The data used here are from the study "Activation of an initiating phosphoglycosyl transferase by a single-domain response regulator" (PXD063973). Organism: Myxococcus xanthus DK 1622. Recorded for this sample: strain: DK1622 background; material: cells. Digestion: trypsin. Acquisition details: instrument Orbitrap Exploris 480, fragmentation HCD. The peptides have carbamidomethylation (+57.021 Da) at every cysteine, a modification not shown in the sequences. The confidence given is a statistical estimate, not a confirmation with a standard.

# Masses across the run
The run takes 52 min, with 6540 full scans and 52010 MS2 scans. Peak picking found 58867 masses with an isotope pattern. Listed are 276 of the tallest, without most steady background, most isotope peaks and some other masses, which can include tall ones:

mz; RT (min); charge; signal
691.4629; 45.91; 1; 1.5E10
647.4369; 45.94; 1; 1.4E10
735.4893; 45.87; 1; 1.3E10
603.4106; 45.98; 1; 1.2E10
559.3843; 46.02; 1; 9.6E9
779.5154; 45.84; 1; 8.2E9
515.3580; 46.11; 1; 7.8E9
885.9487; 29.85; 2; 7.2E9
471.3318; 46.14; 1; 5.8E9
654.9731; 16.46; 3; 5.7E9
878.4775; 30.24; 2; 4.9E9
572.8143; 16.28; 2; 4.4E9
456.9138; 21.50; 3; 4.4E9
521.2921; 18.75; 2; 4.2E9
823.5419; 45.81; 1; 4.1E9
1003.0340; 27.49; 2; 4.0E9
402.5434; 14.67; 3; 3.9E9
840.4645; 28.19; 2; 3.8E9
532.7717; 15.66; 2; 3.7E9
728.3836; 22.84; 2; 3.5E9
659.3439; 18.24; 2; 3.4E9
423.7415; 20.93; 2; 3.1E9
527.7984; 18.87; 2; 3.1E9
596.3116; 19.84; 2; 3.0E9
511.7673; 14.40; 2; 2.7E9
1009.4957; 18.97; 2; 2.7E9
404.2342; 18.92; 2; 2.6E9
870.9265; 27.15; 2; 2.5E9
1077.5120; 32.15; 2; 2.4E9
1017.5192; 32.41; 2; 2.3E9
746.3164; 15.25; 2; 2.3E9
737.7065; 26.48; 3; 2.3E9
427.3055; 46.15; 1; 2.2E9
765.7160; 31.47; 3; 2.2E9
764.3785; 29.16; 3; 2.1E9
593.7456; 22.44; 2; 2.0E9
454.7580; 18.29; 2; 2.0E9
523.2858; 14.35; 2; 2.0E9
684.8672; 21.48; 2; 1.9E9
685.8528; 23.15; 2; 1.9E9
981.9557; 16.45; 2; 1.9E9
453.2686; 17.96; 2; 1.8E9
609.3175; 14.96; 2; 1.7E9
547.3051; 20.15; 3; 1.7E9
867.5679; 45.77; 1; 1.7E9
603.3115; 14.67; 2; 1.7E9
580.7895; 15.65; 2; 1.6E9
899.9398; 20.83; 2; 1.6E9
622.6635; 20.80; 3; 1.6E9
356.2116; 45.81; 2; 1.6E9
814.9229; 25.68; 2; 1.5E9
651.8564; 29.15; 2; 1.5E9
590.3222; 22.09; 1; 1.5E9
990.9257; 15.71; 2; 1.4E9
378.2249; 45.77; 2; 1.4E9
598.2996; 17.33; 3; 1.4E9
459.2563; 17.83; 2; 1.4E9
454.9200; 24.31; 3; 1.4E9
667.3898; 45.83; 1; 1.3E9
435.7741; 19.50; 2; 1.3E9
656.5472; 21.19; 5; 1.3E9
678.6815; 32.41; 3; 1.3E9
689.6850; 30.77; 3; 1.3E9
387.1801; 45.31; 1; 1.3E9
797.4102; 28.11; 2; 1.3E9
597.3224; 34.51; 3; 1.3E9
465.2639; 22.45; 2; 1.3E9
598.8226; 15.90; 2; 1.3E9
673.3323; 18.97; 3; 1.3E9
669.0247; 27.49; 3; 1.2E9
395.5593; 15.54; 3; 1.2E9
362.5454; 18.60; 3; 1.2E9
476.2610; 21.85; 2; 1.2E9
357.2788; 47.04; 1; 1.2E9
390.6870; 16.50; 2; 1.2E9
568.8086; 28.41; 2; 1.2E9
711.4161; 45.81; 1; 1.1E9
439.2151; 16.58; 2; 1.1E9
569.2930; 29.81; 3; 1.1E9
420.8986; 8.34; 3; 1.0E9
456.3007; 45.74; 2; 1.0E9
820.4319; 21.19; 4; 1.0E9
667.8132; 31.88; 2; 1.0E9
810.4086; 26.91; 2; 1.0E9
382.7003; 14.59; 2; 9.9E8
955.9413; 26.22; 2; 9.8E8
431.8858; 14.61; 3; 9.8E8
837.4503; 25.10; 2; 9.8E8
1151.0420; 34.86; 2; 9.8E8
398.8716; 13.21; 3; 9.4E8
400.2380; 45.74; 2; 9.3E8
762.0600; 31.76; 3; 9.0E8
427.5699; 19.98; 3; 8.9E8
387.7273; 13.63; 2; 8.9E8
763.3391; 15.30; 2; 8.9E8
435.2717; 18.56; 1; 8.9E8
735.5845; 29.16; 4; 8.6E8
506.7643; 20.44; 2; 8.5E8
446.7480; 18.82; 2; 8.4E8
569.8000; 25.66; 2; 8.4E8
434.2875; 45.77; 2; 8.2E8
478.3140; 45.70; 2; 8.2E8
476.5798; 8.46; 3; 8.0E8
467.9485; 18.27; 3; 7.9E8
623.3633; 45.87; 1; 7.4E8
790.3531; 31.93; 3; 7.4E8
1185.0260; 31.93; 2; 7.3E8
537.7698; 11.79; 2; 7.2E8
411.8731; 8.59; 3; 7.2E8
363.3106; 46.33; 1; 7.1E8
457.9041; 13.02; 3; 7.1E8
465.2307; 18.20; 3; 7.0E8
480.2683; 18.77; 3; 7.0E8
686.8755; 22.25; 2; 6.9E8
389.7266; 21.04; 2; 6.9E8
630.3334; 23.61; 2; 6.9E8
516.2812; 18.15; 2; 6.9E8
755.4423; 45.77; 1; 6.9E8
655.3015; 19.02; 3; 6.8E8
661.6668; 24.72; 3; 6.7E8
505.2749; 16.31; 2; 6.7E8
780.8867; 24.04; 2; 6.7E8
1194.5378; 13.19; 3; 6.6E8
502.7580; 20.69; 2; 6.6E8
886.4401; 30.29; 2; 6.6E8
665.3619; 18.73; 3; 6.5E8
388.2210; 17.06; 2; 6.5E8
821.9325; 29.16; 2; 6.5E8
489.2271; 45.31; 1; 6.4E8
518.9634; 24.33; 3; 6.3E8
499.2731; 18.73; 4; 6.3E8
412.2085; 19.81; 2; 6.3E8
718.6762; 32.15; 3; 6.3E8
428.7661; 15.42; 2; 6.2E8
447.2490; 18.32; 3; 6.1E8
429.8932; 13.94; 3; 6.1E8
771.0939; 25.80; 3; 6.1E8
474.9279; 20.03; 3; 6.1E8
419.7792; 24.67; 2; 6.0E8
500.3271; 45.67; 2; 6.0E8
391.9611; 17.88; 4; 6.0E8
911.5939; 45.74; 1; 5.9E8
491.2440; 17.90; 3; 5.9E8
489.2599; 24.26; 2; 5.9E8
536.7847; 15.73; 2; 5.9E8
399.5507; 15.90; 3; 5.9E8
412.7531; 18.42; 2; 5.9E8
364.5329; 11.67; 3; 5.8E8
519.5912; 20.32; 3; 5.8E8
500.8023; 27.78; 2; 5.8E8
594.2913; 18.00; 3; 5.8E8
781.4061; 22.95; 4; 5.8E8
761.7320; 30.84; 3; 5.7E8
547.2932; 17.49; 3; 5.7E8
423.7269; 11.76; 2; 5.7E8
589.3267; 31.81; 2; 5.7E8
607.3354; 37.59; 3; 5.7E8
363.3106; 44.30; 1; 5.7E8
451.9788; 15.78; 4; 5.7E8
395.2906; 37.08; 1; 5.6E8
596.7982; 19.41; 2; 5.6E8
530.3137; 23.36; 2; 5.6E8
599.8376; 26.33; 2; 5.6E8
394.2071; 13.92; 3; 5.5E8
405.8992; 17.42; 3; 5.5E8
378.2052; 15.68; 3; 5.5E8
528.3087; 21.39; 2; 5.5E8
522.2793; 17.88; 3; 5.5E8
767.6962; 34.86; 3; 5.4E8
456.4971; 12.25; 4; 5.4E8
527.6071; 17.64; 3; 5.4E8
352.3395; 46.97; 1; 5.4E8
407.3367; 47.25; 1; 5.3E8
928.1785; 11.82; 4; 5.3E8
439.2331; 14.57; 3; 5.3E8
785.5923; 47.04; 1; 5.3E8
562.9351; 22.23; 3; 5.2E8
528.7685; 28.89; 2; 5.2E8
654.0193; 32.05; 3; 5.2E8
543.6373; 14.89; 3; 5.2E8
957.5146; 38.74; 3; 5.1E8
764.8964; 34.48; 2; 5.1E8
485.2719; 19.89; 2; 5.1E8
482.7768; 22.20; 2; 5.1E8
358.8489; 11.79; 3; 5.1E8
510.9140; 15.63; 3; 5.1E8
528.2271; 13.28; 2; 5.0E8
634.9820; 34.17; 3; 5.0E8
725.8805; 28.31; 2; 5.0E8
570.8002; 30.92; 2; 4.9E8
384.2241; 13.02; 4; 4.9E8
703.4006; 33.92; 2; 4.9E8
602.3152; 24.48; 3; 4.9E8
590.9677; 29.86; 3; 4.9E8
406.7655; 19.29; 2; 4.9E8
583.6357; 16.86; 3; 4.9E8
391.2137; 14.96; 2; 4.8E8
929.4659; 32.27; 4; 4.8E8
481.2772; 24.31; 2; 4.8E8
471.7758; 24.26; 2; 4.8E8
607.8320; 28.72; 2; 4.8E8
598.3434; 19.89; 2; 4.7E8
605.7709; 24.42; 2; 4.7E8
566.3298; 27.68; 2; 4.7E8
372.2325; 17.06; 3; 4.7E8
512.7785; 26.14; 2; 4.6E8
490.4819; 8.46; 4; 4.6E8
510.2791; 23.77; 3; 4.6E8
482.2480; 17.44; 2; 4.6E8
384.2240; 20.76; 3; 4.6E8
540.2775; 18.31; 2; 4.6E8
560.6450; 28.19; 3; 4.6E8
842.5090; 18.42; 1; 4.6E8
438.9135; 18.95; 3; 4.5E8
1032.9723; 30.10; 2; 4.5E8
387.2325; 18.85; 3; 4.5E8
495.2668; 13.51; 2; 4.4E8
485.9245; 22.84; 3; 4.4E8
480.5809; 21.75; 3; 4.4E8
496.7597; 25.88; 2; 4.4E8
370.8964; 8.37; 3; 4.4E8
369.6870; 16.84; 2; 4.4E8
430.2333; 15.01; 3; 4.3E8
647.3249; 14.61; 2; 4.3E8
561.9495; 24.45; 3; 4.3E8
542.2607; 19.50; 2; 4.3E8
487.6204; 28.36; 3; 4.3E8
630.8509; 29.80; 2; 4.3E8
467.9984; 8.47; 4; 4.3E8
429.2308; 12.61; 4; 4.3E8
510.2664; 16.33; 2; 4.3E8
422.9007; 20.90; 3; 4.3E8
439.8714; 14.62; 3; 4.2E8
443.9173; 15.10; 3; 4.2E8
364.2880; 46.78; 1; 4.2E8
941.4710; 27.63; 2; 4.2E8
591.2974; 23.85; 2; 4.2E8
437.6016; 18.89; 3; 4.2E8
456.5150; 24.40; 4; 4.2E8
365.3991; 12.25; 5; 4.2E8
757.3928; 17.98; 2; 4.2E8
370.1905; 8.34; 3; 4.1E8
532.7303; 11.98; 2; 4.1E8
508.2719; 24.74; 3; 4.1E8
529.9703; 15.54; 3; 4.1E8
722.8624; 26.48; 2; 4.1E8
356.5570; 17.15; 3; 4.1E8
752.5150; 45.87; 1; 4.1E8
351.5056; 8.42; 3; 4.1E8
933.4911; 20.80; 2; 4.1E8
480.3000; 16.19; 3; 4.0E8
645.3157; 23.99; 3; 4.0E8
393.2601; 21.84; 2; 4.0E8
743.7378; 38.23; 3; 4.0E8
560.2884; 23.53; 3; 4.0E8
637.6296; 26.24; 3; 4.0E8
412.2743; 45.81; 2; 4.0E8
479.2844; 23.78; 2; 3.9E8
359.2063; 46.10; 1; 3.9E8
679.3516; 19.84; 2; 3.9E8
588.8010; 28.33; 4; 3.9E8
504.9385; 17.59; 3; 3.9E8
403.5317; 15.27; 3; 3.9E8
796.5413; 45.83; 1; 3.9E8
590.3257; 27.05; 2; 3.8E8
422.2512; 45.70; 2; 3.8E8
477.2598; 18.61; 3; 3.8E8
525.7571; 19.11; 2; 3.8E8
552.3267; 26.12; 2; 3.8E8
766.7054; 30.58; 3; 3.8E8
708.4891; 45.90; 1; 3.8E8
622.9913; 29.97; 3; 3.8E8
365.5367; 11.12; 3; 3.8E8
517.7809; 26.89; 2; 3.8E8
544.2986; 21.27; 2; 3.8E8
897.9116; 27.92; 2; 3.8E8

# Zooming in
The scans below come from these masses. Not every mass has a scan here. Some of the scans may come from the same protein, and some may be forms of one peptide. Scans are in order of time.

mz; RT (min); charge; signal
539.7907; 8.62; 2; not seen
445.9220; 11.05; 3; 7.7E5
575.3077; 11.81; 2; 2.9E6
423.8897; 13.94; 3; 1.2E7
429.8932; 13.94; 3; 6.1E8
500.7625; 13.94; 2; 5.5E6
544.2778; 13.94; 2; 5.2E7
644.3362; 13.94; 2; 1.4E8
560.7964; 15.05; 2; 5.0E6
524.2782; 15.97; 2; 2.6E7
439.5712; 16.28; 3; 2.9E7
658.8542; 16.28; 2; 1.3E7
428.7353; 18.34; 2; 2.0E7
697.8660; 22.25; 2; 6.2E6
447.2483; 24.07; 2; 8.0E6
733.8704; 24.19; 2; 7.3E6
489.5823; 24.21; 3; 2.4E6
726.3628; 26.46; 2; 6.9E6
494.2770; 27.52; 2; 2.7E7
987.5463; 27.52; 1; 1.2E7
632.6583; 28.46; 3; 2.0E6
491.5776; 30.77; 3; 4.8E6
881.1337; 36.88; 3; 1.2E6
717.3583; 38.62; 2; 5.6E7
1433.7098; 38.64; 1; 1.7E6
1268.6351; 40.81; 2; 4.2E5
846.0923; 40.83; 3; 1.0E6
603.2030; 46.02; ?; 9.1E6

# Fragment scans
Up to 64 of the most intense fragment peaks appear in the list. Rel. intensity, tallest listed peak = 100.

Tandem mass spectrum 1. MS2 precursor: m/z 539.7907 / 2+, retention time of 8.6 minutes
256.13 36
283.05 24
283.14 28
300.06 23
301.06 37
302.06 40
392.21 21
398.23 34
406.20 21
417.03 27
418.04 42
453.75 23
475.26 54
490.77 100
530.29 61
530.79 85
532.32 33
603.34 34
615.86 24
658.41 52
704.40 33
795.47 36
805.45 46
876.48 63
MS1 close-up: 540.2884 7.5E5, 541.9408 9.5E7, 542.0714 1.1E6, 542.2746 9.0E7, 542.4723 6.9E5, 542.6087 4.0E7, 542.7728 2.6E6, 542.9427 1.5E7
Assigned peaks:
mz,ion
256.13,b3-H2O
530.79,precursor-H2O++
532.32,y6
603.34,y7
704.40,y8
805.45,y9
876.48,y10
Call: TTATTAAAAATK
Est. probability: 90%
From: Uncharacterized protein (MXAN_2457, Q1D9J3)

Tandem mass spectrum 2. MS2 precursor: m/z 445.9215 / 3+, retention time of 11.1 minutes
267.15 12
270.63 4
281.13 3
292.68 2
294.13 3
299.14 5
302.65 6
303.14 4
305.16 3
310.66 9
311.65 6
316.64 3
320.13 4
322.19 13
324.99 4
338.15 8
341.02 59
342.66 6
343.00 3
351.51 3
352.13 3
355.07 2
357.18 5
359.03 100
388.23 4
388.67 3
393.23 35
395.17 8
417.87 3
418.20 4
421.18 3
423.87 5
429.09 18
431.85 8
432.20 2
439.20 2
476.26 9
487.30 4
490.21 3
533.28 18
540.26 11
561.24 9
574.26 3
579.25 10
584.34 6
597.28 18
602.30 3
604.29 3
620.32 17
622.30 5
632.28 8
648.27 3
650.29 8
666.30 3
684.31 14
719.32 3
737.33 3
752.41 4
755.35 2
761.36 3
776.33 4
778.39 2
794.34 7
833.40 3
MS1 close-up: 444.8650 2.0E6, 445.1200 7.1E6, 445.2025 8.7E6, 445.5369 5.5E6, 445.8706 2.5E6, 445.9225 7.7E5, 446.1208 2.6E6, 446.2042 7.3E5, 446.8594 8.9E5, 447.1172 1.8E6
Assigned peaks:
mz,ion
292.68,y6++
388.23,y4
487.30,y5
584.34,y6
752.41,b8
Call: TSARPAPAPVAAAR
Est. probability: 30%
From: FHA domain protein (MXAN_4648, Q1D3F9), if the peptide is right
Likely also present: AEHGPSASGM(ox)AFR, charge 3, m/z 445.20; its peaks: y2 322.19, b3 338.15, y3 393.23, b4 395.17, y4 540.26, b6 579.25, y5 597.28, b7 650.29, y6 684.31, y7 755.35, b9 794.34

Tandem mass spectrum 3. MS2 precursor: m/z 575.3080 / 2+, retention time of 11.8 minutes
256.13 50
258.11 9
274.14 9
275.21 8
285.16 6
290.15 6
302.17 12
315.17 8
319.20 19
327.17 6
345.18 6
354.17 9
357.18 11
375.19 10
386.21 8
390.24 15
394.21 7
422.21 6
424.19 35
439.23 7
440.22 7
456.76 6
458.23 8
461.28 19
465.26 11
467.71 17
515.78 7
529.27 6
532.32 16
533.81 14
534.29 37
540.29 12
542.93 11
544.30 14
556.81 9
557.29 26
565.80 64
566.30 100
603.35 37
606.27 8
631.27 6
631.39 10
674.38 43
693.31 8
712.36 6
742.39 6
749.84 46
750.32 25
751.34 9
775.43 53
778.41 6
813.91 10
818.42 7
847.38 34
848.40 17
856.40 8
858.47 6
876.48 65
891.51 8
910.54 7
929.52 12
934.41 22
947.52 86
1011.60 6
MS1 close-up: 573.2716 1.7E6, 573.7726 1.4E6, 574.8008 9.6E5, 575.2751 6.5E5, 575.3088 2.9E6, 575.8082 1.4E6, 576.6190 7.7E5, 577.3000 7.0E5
Relative to scan 1, the neutral mass is about 71.03 Da heavier. Shifted by that mass: scan 1's y6 to 603.35 (y7 here), y7 to 674.38 (y8 here), y8 to 775.43 (y9 here), y9 to 876.48 (y10 here), y10 to 947.52 (y11 here).
Assigned peaks:
mz,ion
256.13,b3-H2O
274.14,b3
302.17,y7++
319.20,y3
357.18,b4-H2O
375.19,b4
390.24,y4
458.23,b5-H2O
461.28,y5
465.26,y11-H2O++
515.78,y12-H2O++
529.27,b6-H2O
532.32,y6
566.30,precursor-H2O++
603.35,y7
674.38,y8
742.39,b9-H2O
775.43,y9
858.47,y10-H2O
876.48,y10
947.52,y11
Call: TTATTAAAAATKA
Est. probability: 99%
From: Uncharacterized protein (MXAN_2457, Q1D9J3)

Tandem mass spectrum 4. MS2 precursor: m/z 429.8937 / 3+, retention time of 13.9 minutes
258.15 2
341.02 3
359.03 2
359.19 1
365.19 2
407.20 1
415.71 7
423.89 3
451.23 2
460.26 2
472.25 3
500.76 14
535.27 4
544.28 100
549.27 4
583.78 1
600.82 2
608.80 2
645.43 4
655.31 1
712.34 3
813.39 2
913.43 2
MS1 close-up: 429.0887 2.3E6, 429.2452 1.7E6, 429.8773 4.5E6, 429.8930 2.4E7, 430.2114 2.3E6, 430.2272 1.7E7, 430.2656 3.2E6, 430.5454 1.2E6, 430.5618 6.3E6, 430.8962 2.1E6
Assigned peaks:
mz,ion
258.15,internal LSG
359.19,internal SGLT
365.19,y6++
407.20,y7-NH3++
415.71,y7++
423.89,precursor-H2O+++
460.26,y3
472.25,y8++
500.76,y9++
535.27,y10-H2O++
544.28,y10++
600.82,y11++
655.31,y5-NH3
712.34,y6-NH3
813.39,y7-NH3
Call: SLSGLTGPDRER
Est. probability: 99%
From: Uncharacterized protein (MXAN_2457, Q1D9J3)

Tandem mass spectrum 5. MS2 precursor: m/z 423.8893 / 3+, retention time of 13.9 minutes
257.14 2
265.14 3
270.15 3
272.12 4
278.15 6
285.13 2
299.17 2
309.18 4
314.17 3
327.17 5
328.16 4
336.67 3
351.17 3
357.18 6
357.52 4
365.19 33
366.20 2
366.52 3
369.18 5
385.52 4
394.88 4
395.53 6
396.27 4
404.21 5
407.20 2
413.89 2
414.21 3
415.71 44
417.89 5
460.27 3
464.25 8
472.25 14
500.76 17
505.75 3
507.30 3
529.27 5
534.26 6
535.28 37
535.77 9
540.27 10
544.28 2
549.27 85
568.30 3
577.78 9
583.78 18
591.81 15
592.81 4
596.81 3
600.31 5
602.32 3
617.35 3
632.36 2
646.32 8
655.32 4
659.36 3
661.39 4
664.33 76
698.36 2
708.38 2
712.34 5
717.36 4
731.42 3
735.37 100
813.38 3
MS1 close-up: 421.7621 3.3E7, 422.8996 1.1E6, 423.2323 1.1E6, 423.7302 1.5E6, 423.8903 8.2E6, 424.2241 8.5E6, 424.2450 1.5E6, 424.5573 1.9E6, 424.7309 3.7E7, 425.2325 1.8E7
Against scan 4, this peptide measures about 18.01 Da lighter. Shared peaks include scan 4's y3, y6++, y7++, y8++ and y9++. Moved by the same mass, divided by the ion's charge: scan 4's y11++ to 591.81.
Assigned peaks:
mz,ion
270.15,b3
299.17,a4
327.17,b4
328.16,y5-NH3++
336.67,y5++
365.19,y6++
394.88,y11+++
407.20,y7-NH3++
415.71,y7++
417.89,precursor-H2O+++
460.27,y3
472.25,y8++
500.76,y9++
591.81,y11++
655.32,y5-NH3
712.34,y6-NH3
813.38,y7-NH3
Call: SLS(-h2o)GLTGPDRER
Est. probability: 90%
From: Uncharacterized protein (MXAN_2457, Q1D9J3)

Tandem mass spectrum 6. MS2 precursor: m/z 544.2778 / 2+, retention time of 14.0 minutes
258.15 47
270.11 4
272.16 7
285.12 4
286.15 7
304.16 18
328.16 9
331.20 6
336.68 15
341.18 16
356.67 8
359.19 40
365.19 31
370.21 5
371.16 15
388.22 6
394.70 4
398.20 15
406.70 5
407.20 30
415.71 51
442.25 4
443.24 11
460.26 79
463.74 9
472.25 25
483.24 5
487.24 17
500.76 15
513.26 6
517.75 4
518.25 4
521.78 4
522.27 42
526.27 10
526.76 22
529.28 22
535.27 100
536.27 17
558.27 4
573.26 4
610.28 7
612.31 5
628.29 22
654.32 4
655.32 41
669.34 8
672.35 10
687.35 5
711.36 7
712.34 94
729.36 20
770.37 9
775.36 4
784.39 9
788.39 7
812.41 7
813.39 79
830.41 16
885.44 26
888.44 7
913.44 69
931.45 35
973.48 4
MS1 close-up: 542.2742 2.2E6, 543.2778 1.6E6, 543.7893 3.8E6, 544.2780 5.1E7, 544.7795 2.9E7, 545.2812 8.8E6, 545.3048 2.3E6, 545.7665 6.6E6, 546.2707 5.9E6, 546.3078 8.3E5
Against scan 4, this peptide measures about 200.12 Da lighter. The two peak together, so the shorter may have broken off the longer in the ion source. The peaks in common include scan 4's y3, y6++, y7++, y8++ and y9++.
Assigned peaks:
mz,ion
258.15,b3
270.11,internal GPD
272.16,internal GLT
286.15,y2-H2O
304.16,y2
328.16,y5-NH3++
331.20,a4
336.68,y5++
341.18,b4-H2O
356.67,y6-NH3++
359.19,b4
365.19,y6++
371.16,internal TGPD
398.20,b5-H2O
406.70,y7-H2O++
407.20,y7-NH3++
415.71,y7++
442.25,y3-H2O
443.24,y3-NH3
460.26,y3
463.74,y8-NH3++
472.25,y8++
500.76,y9++
513.26,b6
535.27,precursor-H2O++
558.27,y4-NH3
610.28,b7-H2O
628.29,b7
654.32,y5-H2O
655.32,y5-NH3
672.35,y5
711.36,y6-H2O
712.34,y6-NH3
729.36,y6
784.39,b8
812.41,y7-H2O
813.39,y7-NH3
830.41,y7
885.44,a9
913.44,b9
Call: SGLTGPDRER
Est. probability: 99%
From: Uncharacterized protein (MXAN_2457, Q1D9J3)

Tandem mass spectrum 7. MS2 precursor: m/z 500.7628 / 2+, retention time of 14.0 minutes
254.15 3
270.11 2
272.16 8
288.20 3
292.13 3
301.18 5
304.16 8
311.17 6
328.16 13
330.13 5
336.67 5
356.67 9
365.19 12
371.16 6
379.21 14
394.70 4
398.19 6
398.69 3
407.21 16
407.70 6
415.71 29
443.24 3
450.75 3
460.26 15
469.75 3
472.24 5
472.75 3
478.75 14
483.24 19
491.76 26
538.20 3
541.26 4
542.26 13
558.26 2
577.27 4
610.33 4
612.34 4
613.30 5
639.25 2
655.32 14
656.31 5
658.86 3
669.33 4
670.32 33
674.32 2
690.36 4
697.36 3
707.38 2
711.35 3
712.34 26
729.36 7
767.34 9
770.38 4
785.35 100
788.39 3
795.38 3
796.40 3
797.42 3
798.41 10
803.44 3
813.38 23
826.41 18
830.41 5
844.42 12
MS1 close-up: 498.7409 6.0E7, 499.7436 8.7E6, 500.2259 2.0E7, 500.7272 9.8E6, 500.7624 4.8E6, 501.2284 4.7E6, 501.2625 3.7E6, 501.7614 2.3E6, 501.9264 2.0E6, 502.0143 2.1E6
Relative to scan 6, the neutral mass is about 87.03 Da lighter. The two peak together, so the shorter may have broken off the longer in the ion source. Recurring here: scan 6's y2, y3, y5++, y6, y6++, y7 and y7++. Moved by the same mass: that scan's b4 to 272.16 (b3 here), b7 to 541.26 (b6 here), b8 to 697.36 (b7 here), b9 to 826.41 (b8 here).
Assigned peaks:
mz,ion
254.15,b3-H2O
270.11,internal GPD
272.16,b3
304.16,y2
311.17,b4-H2O
328.16,y5-NH3++
336.67,y5++
356.67,y6-NH3++
365.19,y6++
371.16,internal TGPD
415.71,y7++
443.24,y3-NH3
460.26,y3
491.76,precursor-H2O++
541.26,b6
558.26,y4-NH3
655.32,y5-NH3
697.36,b7
711.35,y6-H2O
712.34,y6-NH3
729.36,y6
798.41,a8
813.38,y7-NH3
826.41,b8
830.41,y7
Call: GLTGPDRER
Est. probability: 99%
From: Uncharacterized protein (MXAN_2457, Q1D9J3)

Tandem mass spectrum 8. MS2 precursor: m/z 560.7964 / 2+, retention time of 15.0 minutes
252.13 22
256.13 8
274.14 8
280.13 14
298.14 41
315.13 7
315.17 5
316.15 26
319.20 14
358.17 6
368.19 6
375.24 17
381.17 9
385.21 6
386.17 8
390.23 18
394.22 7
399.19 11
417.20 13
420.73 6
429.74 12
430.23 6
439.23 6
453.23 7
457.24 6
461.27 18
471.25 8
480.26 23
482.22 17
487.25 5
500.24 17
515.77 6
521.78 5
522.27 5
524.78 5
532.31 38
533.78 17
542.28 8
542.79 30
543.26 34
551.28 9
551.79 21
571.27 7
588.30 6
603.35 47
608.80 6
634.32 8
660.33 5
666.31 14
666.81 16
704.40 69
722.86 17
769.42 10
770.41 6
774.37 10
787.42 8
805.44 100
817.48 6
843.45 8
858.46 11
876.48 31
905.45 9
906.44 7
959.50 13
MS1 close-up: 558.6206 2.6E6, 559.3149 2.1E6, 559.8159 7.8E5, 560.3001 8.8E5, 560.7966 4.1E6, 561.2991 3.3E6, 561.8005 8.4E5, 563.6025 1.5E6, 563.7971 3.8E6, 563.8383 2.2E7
Against scan 1, this peptide measures about 42.01 Da heavier. Shared peaks include scan 1's y6, y7, y8, y9 and y10.
Assigned peaks:
mz,ion
256.13,internal TAT-H2O
274.14,internal TAT
298.14,b3-H2O
315.17,internal TAAA
316.15,b3
319.20,y3
390.23,y4
394.22,y9-H2O++
399.19,b4-H2O
417.20,b4
429.74,y10-H2O++
430.23,y10-NH3++
461.27,y5
480.26,y11-H2O++
500.24,b5-H2O
532.31,y6
551.79,precursor-H2O++
571.27,b6-H2O
603.35,y7
660.33,b7
704.40,y8
805.44,y9
858.46,y10-H2O
876.48,y10
Call: (ac)-TTATTAAAAATK
Est. probability: 99%
From: Uncharacterized protein (MXAN_2457, Q1D9J3)

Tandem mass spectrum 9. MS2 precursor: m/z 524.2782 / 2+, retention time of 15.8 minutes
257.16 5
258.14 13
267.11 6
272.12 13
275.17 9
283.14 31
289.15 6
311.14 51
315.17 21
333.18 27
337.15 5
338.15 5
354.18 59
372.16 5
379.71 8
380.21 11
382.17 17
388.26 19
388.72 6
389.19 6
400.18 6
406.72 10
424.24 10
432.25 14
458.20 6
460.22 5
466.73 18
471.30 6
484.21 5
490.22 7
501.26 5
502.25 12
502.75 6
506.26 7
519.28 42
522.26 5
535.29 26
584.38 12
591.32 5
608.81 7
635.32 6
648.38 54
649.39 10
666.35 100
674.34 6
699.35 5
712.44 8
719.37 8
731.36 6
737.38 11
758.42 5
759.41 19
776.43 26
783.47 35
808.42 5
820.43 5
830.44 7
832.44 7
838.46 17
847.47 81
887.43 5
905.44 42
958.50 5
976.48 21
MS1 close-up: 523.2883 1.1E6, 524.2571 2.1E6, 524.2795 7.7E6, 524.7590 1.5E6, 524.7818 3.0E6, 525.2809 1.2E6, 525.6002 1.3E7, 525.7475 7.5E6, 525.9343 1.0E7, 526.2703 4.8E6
Assigned peaks:
mz,ion
257.16,y2-H2O
258.14,y2-NH3
272.12,b3
275.17,y2
380.21,y6-NH3++
382.17,b4-H2O
388.26,y3
388.72,y6++
389.19,internal QLM(ox)
400.18,b4
424.24,y7++
460.22,internal AQLM(ox)
535.29,y4
584.38,y5-CH4SO
648.38,y5
712.44,y6-CH4SO
759.41,y6-NH3
776.43,y6
783.47,y7-CH4SO
830.44,y7-NH3
847.47,y7
958.50,y8-H2O
Call: AEAQLM(ox)LQK
Est. probability: 99%
From: Uncharacterized protein (MXAN_2457, Q1D9J3)

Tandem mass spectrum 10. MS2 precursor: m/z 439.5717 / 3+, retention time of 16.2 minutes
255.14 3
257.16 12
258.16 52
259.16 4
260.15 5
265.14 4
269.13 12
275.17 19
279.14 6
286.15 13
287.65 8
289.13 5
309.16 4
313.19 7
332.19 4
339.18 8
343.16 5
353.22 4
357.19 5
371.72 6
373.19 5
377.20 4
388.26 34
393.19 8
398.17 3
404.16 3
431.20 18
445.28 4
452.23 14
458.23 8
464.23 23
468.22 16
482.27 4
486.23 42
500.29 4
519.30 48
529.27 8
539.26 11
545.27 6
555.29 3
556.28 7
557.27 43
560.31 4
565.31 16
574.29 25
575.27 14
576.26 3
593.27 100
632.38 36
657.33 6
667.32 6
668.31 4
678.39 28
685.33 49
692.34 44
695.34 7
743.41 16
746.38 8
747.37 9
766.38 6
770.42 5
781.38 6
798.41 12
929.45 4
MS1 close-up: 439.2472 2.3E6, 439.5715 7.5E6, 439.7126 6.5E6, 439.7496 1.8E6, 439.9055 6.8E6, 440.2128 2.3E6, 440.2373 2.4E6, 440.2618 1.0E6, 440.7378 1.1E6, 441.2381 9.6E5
Assigned peaks:
mz,ion
257.16,y2-H2O
260.15,y4++
269.13,b2-NH3
275.17,y2
279.14,b5++
286.15,b2
313.19,internal AQL
339.18,b3-H2O
343.16,b6++
357.19,b3
373.19,internal QLM
388.26,y3
458.23,a4
468.22,b4-H2O
486.23,b4
519.30,y4
529.27,a5
539.26,b5-H2O
557.27,b5
632.38,y5
657.33,a6
667.32,b6-H2O
668.31,b6-NH3
685.33,b6
743.41,y6-NH3
770.42,a7
781.38,b7-NH3
798.41,b7
929.45,b8
Call: ERAEAQLMLQK
Est. probability: 99%
From: Uncharacterized protein (MXAN_2457, Q1D9J3)
Likely also present: WVEASMR, charge 2, m/z 439.71; its peaks: y3 393.19, y4 464.23, y5 593.27, y6 692.34

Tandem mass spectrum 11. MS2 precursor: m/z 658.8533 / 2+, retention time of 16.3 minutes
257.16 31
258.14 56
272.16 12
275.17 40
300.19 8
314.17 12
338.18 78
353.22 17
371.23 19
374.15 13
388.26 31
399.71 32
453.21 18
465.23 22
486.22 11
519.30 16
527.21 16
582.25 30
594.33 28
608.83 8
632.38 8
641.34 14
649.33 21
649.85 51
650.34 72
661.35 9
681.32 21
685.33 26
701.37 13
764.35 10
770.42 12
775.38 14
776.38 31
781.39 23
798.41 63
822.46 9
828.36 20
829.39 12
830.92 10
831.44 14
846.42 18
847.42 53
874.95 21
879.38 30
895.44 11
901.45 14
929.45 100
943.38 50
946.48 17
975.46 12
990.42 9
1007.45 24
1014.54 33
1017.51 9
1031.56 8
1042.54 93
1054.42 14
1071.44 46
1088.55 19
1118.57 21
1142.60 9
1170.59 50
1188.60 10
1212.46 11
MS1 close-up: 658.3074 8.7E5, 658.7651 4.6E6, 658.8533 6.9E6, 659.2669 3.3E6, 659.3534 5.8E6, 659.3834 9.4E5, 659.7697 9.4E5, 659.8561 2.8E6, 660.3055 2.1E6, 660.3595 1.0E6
Same neutral mass as scan 10, in a different charge state and at about the same time. Shared peaks include that scan's b6, b7, b8, y2, y3, y4 and y5.
Assigned peaks:
mz,ion
257.16,y2-H2O
258.14,y2-NH3
275.17,y2
371.23,y3-NH3
388.26,y3
399.71,b7++
465.23,b8++
519.30,y4
594.33,y10++
632.38,y5
649.85,precursor-H2O++
650.34,precursor-NH3++
685.33,b6
781.39,b7-NH3
798.41,b7
901.45,a8
929.45,b8
1014.54,a9
1031.56,y9
1042.54,b9
1142.60,a10
1170.59,b10
Call: ERAEAQLMLQK
Est. probability: 99%
From: Uncharacterized protein (MXAN_2457, Q1D9J3)
Likely also present: NMQDM(ox)VEDYR, charge 2, m/z 658.77; its peaks: y2 338.18, b3 374.15, y3 453.21, y4 582.25, y5 681.32, y6 828.36, y7 943.38, y8 1071.44

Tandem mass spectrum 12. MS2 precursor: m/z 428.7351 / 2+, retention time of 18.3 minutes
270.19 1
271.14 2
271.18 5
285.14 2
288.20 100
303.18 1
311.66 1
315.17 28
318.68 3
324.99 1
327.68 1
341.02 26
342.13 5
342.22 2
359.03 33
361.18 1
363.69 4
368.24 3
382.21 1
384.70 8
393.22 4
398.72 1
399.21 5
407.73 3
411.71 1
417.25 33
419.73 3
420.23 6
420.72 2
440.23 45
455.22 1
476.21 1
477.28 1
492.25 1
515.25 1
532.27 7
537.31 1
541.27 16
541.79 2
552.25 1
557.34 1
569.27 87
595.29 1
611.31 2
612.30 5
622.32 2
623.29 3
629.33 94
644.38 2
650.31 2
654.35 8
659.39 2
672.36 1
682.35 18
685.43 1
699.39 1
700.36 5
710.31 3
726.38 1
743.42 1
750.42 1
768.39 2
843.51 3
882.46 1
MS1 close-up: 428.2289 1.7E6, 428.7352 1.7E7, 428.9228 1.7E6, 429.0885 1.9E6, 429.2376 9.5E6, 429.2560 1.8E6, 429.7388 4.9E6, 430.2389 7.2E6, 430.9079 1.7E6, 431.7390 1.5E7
Assigned peaks: none made
Call: unidentified

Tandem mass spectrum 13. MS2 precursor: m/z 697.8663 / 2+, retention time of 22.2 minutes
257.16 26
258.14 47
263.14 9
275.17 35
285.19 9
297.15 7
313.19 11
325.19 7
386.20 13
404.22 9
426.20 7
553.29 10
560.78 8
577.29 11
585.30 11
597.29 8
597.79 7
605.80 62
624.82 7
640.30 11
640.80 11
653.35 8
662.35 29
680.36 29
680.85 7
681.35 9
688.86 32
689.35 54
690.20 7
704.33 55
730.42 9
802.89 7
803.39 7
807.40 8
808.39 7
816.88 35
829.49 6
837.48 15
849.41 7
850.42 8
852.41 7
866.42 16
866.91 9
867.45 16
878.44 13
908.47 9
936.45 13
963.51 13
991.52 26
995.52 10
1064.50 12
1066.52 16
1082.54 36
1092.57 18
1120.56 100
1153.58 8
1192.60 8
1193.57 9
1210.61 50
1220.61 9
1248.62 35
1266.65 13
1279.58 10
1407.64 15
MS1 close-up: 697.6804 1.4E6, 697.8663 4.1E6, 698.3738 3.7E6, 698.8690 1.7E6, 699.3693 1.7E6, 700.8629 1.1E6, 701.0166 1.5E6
Assigned peaks: none made
Call: unidentified

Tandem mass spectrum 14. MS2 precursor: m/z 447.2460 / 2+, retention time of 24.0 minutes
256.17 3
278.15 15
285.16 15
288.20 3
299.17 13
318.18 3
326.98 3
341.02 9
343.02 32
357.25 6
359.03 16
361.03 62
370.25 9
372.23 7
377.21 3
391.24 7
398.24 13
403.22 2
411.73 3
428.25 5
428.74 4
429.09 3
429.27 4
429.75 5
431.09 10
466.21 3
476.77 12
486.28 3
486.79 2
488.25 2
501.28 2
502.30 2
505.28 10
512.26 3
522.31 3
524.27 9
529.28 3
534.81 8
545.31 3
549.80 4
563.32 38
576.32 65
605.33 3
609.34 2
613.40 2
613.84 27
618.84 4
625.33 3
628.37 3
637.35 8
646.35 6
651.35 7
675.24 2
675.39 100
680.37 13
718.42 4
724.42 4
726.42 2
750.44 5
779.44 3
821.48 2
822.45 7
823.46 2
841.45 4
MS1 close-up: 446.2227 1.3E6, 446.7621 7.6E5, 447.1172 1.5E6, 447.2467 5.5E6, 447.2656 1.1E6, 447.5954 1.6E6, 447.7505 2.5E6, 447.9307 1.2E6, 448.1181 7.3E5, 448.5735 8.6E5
Assigned peaks:
mz,ion
278.15,y2
285.16,internal VAN
299.17,internal ANL
318.18,b3
391.24,y3
398.24,internal VANL
403.22,y7-NH3++
411.73,y7++
488.25,y4-NH3
505.28,y4
576.32,y5
675.39,y6
822.45,y7
Call: AFVANLMK
Est. probability: 90%
From: Uncharacterized protein (MXAN_2457, Q1D9J3)

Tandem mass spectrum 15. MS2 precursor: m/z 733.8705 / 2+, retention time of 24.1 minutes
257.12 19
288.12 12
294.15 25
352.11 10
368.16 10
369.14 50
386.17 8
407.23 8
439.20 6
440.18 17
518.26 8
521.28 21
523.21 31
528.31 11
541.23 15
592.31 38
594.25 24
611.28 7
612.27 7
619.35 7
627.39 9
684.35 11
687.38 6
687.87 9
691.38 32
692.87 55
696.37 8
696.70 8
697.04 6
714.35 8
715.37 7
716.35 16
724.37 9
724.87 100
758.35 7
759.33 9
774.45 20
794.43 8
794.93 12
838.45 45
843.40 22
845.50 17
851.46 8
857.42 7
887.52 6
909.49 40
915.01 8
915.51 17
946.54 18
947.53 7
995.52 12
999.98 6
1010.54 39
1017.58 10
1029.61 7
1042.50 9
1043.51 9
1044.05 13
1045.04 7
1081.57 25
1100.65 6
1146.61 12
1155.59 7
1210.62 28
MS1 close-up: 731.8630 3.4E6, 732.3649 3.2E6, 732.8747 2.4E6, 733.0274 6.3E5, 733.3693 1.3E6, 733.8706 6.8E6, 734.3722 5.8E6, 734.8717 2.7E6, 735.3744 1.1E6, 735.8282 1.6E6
Assigned peaks:
mz,ion
257.12,b2
294.15,y2
368.16,b3-H2O
369.14,b3-NH3
386.17,b3
407.23,y3
439.20,b4-H2O
440.18,b4-NH3
521.28,y4
528.31,y5-CH4SO
541.23,b5-NH3
592.31,y5
611.28,b6-H2O
612.27,b6-NH3
627.39,y6-CH4SO
691.38,y6
724.87,precursor-H2O++
758.35,b7-H2O
759.33,b7-NH3
774.45,y7-CH4SO
838.45,y7
857.42,b8-H2O
909.49,y8
946.54,y9-CH4SO
1010.54,y9
1042.50,b10-H2O
1043.51,b10-H2O isotope
1081.57,y10
1146.61,y11-CH4SO
1210.62,y11
Call: QQEATAFVANLM(ox)K
Est. probability: 99%
From: Uncharacterized protein (MXAN_2457, Q1D9J3)

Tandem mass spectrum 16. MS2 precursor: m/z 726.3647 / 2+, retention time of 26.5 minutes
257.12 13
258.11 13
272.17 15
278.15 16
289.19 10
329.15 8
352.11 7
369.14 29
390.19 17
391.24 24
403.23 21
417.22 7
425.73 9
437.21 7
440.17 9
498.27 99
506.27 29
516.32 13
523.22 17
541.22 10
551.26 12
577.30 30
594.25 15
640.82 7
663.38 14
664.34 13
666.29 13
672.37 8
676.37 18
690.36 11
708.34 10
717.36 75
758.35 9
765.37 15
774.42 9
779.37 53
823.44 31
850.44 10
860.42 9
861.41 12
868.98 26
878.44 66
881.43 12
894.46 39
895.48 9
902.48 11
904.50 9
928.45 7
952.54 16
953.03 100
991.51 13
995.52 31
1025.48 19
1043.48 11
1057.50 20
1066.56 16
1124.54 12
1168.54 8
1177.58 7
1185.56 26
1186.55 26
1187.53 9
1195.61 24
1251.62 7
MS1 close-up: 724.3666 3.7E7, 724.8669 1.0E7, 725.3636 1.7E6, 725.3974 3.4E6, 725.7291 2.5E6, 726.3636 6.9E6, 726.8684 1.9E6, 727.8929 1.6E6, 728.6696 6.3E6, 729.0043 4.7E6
Relative to scan 15, the neutral mass is about 15.01 Da lighter. Recurring here: scan 15's b2. Shifted by that mass: that scan's y4 to 506.27, y5 to 577.30, y6 to 676.37, y7 to 823.44, y8 to 894.46.
Assigned peaks:
mz,ion
257.12,b2
258.11,internal QE
278.15,y2
329.15,internal QEA
369.14,b3-NH3
391.24,y3
440.17,b4-NH3
498.27,y9++
506.27,y4
541.22,b5-NH3
577.30,y5
676.37,y6
717.36,precursor-H2O++
758.35,b7-H2O
823.44,y7
894.46,y8
928.45,b9-H2O
995.52,y9
1043.48,b10-H2O
1066.56,y10
1177.58,y11-H2O
1195.61,y11
Call: QQEATAFVAN(deam)LMK
Est. probability: 99%
From: Uncharacterized protein (MXAN_2457, Q1D9J3)

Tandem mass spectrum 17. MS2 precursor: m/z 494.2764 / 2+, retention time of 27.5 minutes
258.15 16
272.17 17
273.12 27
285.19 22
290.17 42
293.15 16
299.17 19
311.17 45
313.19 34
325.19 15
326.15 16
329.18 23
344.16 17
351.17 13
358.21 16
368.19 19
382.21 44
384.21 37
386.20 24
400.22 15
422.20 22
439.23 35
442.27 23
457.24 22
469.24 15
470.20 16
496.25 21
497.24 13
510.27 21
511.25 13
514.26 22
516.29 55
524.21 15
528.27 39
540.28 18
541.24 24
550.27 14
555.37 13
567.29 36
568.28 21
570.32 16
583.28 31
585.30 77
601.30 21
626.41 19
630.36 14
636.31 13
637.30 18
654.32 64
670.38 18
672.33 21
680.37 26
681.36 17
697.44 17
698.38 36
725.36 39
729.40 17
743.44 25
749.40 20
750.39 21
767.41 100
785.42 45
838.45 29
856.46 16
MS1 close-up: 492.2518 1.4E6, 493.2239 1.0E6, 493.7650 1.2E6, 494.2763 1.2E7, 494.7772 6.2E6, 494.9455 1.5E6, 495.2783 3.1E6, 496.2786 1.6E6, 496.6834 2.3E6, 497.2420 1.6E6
Assigned peaks:
mz,ion
258.15,internal GLS
273.12,internal SQG
285.19,a4
290.17,y3
299.17,internal QGL
313.19,b4
329.18,internal LGAS
344.16,internal GASQ
382.21,b5-H2O
386.20,internal SQGL
400.22,b5
442.27,y5-H2O
510.27,b6-H2O
511.25,b6-NH3
528.27,b6
567.29,b7-H2O
568.28,b7-NH3
570.32,y6-H2O
585.30,b7
680.37,b8-H2O
681.36,b8-NH3
698.38,b8
767.41,b9-H2O
785.42,b9
838.45,b10-H2O
856.46,b10
Call: ALGASQGLSAL
Est. probability: 99%
From: Uncharacterized protein (MXAN_2457, Q1D9J3)

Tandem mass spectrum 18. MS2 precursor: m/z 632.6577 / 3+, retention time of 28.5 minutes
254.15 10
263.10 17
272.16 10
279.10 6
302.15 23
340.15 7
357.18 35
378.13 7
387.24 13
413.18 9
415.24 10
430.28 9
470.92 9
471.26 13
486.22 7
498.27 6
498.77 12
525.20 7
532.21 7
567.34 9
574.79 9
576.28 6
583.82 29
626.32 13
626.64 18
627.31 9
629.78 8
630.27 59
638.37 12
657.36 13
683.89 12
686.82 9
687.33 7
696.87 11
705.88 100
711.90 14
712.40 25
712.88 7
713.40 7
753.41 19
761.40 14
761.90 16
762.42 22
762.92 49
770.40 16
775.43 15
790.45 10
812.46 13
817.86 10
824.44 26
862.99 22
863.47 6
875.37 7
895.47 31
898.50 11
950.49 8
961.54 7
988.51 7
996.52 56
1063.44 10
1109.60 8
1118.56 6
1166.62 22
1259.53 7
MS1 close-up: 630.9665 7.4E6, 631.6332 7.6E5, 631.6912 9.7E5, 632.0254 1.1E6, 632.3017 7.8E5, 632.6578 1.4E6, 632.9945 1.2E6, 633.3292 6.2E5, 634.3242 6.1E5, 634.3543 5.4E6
Assigned peaks:
mz,ion
302.15,internal PFG
340.15,b3-NH3
357.18,b3
430.28,y4
486.22,b4
498.77,y10++
567.34,y5
583.82,y12++
626.64,precursor-H2O+++
638.37,y6
657.36,y13++
696.87,y14-H2O++
705.88,y14++
753.41,y7
761.40,y15-H2O++
761.90,y15-H2O++ isotope
770.40,y15++
824.44,y8
895.47,y9
996.52,y10
1109.60,y11
1166.62,y12
Call: DQLEPFGLTAADAHAALR
Est. probability: 99%
From: Trigger factor (MXAN_6153, Q1CZ89)

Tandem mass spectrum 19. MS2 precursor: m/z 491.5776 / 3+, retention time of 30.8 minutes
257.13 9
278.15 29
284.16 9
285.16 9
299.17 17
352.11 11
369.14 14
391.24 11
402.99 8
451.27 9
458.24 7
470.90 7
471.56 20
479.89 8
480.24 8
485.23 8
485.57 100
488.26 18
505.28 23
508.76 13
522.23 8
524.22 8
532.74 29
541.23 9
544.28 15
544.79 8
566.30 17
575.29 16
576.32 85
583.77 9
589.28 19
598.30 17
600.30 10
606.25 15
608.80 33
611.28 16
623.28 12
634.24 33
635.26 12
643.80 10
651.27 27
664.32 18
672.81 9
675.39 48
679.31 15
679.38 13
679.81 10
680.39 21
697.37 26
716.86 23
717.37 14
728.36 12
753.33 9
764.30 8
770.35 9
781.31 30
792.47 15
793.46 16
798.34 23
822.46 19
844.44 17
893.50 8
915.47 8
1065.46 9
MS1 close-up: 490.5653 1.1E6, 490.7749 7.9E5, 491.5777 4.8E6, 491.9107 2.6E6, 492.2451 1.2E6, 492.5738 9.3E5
Assigned peaks: none made
Call: no peptide assigned

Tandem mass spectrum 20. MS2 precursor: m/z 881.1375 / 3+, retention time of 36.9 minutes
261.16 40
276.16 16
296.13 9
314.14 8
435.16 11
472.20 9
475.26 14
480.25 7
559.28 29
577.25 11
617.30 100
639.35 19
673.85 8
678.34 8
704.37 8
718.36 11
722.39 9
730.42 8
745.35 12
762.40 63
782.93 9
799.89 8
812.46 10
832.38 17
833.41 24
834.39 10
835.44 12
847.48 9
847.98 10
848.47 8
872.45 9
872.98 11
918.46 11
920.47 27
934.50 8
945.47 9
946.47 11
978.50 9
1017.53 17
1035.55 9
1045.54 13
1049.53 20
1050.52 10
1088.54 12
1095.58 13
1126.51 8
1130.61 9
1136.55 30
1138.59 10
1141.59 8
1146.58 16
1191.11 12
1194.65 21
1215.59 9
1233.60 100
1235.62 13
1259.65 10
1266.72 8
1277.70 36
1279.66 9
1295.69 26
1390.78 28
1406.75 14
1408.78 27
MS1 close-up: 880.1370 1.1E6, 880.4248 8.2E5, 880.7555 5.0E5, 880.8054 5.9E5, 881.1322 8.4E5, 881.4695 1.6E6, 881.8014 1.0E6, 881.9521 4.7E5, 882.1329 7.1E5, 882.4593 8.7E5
Assigned peaks:
mz,ion
261.16,b2
276.16,y2
296.13,internal PSE-H2O
314.14,internal PSE
472.20,internal PSESA
475.26,b4
617.30,y11++
639.35,b12-H2O++
673.85,y12++
762.40,y6
920.47,y8
1049.53,y9
1095.58,b10
1136.55,y10
1141.59,y21++
1191.11,y22++
1194.65,b11
1215.59,y11-H2O
1233.60,y11
1277.70,b12-H2O
1295.69,b12
1390.78,b13-H2O
1408.78,b13
Call: FLVDVLAAHEVTLPSESAPEFLEK
Est. probability: 90%
From: Trigger factor (MXAN_6153, Q1CZ89)

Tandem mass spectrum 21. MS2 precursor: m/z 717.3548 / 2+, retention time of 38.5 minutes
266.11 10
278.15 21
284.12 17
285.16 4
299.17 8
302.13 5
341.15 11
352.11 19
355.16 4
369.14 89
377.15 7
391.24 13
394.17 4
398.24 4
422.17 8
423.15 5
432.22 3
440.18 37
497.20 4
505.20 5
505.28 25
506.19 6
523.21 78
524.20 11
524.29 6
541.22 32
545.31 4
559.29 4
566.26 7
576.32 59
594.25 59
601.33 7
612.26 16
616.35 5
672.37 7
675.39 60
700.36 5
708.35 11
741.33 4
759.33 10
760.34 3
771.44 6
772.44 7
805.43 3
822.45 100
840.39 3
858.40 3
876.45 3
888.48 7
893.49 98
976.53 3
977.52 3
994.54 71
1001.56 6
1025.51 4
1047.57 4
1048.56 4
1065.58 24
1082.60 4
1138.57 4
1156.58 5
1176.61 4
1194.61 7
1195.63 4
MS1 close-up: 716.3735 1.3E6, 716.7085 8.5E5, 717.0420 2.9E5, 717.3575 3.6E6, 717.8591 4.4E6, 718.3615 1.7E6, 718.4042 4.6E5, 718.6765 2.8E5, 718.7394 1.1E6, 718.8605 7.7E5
Compared with scan 14, the neutral mass is about 540.22 Da heavier. Shared peaks include that scan's y2, y3, y4, y5, y6 and y7. Moved by the same mass: that scan's b3 to 858.40 (b8 here).
Assigned peaks:
mz,ion
278.15,y2
284.12,internal EAT-H2O
285.16,internal VAN
299.17,internal ANL
302.13,internal EAT
341.15,a3
352.11,b3-NH3
369.14,b3
391.24,y3
398.24,internal VANL
422.17,b4-H2O
423.15,b4-NH3
432.22,internal FVAN
440.18,b4
505.28,y4
523.21,b5-H2O
524.20,b5-NH3
524.29,y10-H2O++
541.22,b5
559.29,y5-NH3
576.32,y5
594.25,b6-H2O
612.26,b6
675.39,y6
708.35,precursor-H2O++
741.33,b7-H2O
759.33,b7
805.43,y7-NH3
822.45,y7
840.39,b8-H2O
858.40,b8
893.49,y8
976.53,y9-H2O
977.52,y9-NH3
994.54,y9
1047.57,y10-H2O
1048.56,y10-NH3
1065.58,y10
1176.61,y11-H2O
1194.61,y11
Call: (pyro)-QQEATAFVANLMK
Est. probability: 99%
From: Uncharacterized protein (MXAN_2457, Q1D9J3)

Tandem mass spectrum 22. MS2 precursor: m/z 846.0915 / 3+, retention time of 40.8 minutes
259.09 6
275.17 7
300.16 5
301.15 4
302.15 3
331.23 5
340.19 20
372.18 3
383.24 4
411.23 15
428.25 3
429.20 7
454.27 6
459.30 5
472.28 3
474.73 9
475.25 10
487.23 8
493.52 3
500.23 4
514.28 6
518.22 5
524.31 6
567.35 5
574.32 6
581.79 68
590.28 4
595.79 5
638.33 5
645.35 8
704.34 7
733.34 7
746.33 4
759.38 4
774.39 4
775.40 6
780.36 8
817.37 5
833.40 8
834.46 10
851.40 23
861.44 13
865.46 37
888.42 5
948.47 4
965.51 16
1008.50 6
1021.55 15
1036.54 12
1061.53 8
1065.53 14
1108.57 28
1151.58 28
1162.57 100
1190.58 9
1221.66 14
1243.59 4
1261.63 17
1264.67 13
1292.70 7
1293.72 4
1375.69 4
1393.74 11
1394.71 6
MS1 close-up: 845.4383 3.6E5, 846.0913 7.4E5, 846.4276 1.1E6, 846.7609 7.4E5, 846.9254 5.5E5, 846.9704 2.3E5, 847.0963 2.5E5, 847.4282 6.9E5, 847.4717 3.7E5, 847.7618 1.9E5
Assigned peaks:
mz,ion
275.17,y3
302.15,internal PGF
340.19,internal PIE
475.25,y5
524.31,internal PIEAL
574.32,y6
581.79,y12++
638.33,y13++
645.35,y7
774.39,y8
780.36,b7
833.40,b8-H2O
851.40,b8
861.44,y9
948.47,b9
1008.50,y10
1061.53,b10
1065.53,y11
1162.57,y12
1190.58,b11
1243.59,b12-H2O
1261.63,b12
Call: FGMTTELAPIEALPGFSEAVAEGAK
Est. probability: 99%
From: Trigger factor (MXAN_6153, Q1CZ89)
Likely also present: GLEELDAMDFLQLAK, charge 2, m/z 846.93; its peaks: b3 300.16, y3 331.23, b4 429.20, y4 459.30, y8 965.51, y9 1036.54, y11 1264.67

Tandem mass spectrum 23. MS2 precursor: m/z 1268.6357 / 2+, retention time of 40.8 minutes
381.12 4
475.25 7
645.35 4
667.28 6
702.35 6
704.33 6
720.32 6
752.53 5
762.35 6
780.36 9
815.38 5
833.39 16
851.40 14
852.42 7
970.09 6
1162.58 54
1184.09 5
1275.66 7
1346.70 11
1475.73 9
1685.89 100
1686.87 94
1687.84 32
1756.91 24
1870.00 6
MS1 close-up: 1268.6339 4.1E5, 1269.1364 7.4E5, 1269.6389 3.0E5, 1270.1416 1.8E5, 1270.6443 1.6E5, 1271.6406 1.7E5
Same neutral mass as scan 22, at another charge and at about the same time. Recurring here: that scan's b7, b8, y5, y7 and y12.
Assigned peaks:
mz,ion
475.25,y5
645.35,y7
667.28,b6
762.35,b7-H2O
780.36,b7
833.39,b8-H2O
851.40,b8
1162.58,y12
1275.66,y13
1346.70,y14
1475.73,y15
1685.89,y17
1756.91,y18
1870.00,y19
Call: FGMTTELAPIEALPGFSEAVAEGAK
Est. probability: 90%
From: Trigger factor (MXAN_6153, Q1CZ89)

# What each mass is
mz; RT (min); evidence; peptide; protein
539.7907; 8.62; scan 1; TTATTAAAAATK; Uncharacterized protein (Q1D9J3)
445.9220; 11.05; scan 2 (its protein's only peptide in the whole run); TSARPAPAPVAAAR (only a guess); FHA domain protein (Q1D3F9), if the peptide is right (rests on one peptide)
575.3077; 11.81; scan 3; TTATTAAAAATKA; Uncharacterized protein (Q1D9J3)
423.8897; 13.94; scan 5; SLS(-h2o)GLTGPDRER; Uncharacterized protein (Q1D9J3)
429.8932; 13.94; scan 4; SLSGLTGPDRER; Uncharacterized protein (Q1D9J3)
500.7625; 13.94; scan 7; GLTGPDRER; Uncharacterized protein (Q1D9J3)
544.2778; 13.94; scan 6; SGLTGPDRER; Uncharacterized protein (Q1D9J3)
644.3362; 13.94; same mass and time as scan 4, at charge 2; SLSGLTGPDRER; Uncharacterized protein (Q1D9J3)
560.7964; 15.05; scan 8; (ac)-TTATTAAAAATK; Uncharacterized protein (Q1D9J3)
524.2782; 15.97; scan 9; AEAQLM(ox)LQK; Uncharacterized protein (Q1D9J3)
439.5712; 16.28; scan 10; ERAEAQLMLQK; Uncharacterized protein (Q1D9J3)
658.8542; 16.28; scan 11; ERAEAQLMLQK; Uncharacterized protein (Q1D9J3)
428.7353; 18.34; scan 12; unknown; -
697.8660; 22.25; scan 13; unknown; -
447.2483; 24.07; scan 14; AFVANLMK; Uncharacterized protein (Q1D9J3)
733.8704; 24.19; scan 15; QQEATAFVANLM(ox)K; Uncharacterized protein (Q1D9J3)
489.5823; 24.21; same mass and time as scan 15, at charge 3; QQEATAFVANLM(ox)K; Uncharacterized protein (Q1D9J3)
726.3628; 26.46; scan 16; QQEATAFVAN(deam)LMK; Uncharacterized protein (Q1D9J3)
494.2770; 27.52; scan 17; ALGASQGLSAL; Uncharacterized protein (Q1D9J3)
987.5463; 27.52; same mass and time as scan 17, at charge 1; ALGASQGLSAL; Uncharacterized protein (Q1D9J3)
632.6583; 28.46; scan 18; DQLEPFGLTAADAHAALR; Trigger factor (Q1CZ89)
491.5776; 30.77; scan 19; unknown; -
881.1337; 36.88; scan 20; FLVDVLAAHEVTLPSESAPEFLEK; Trigger factor (Q1CZ89)
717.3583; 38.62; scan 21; (pyro)-QQEATAFVANLMK; Uncharacterized protein (Q1D9J3)
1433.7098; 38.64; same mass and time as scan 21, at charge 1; (pyro)-QQEATAFVANLMK; Uncharacterized protein (Q1D9J3)
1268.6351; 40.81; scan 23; FGMTTELAPIEALPGFSEAVAEGAK; Trigger factor (Q1CZ89)
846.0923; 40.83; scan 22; FGMTTELAPIEALPGFSEAVAEGAK; Trigger factor (Q1CZ89)
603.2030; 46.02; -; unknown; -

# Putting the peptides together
- Scans 1, 3, 4, 5, 6, 7, 8, 9, 10, 11, 14, 15, 16, 17 and 21: 10 peptides of Uncharacterized protein (MXAN_2457, Q1D9J3). These scans cover residues 2-24 and 28-61 of its 74 residues.
- Scans 18, 20, 22 and 23: 3 peptides of Trigger factor (MXAN_6153, Q1CZ89). These scans cover residues 142-166, 193-216 and 342-359 of its 396 residues.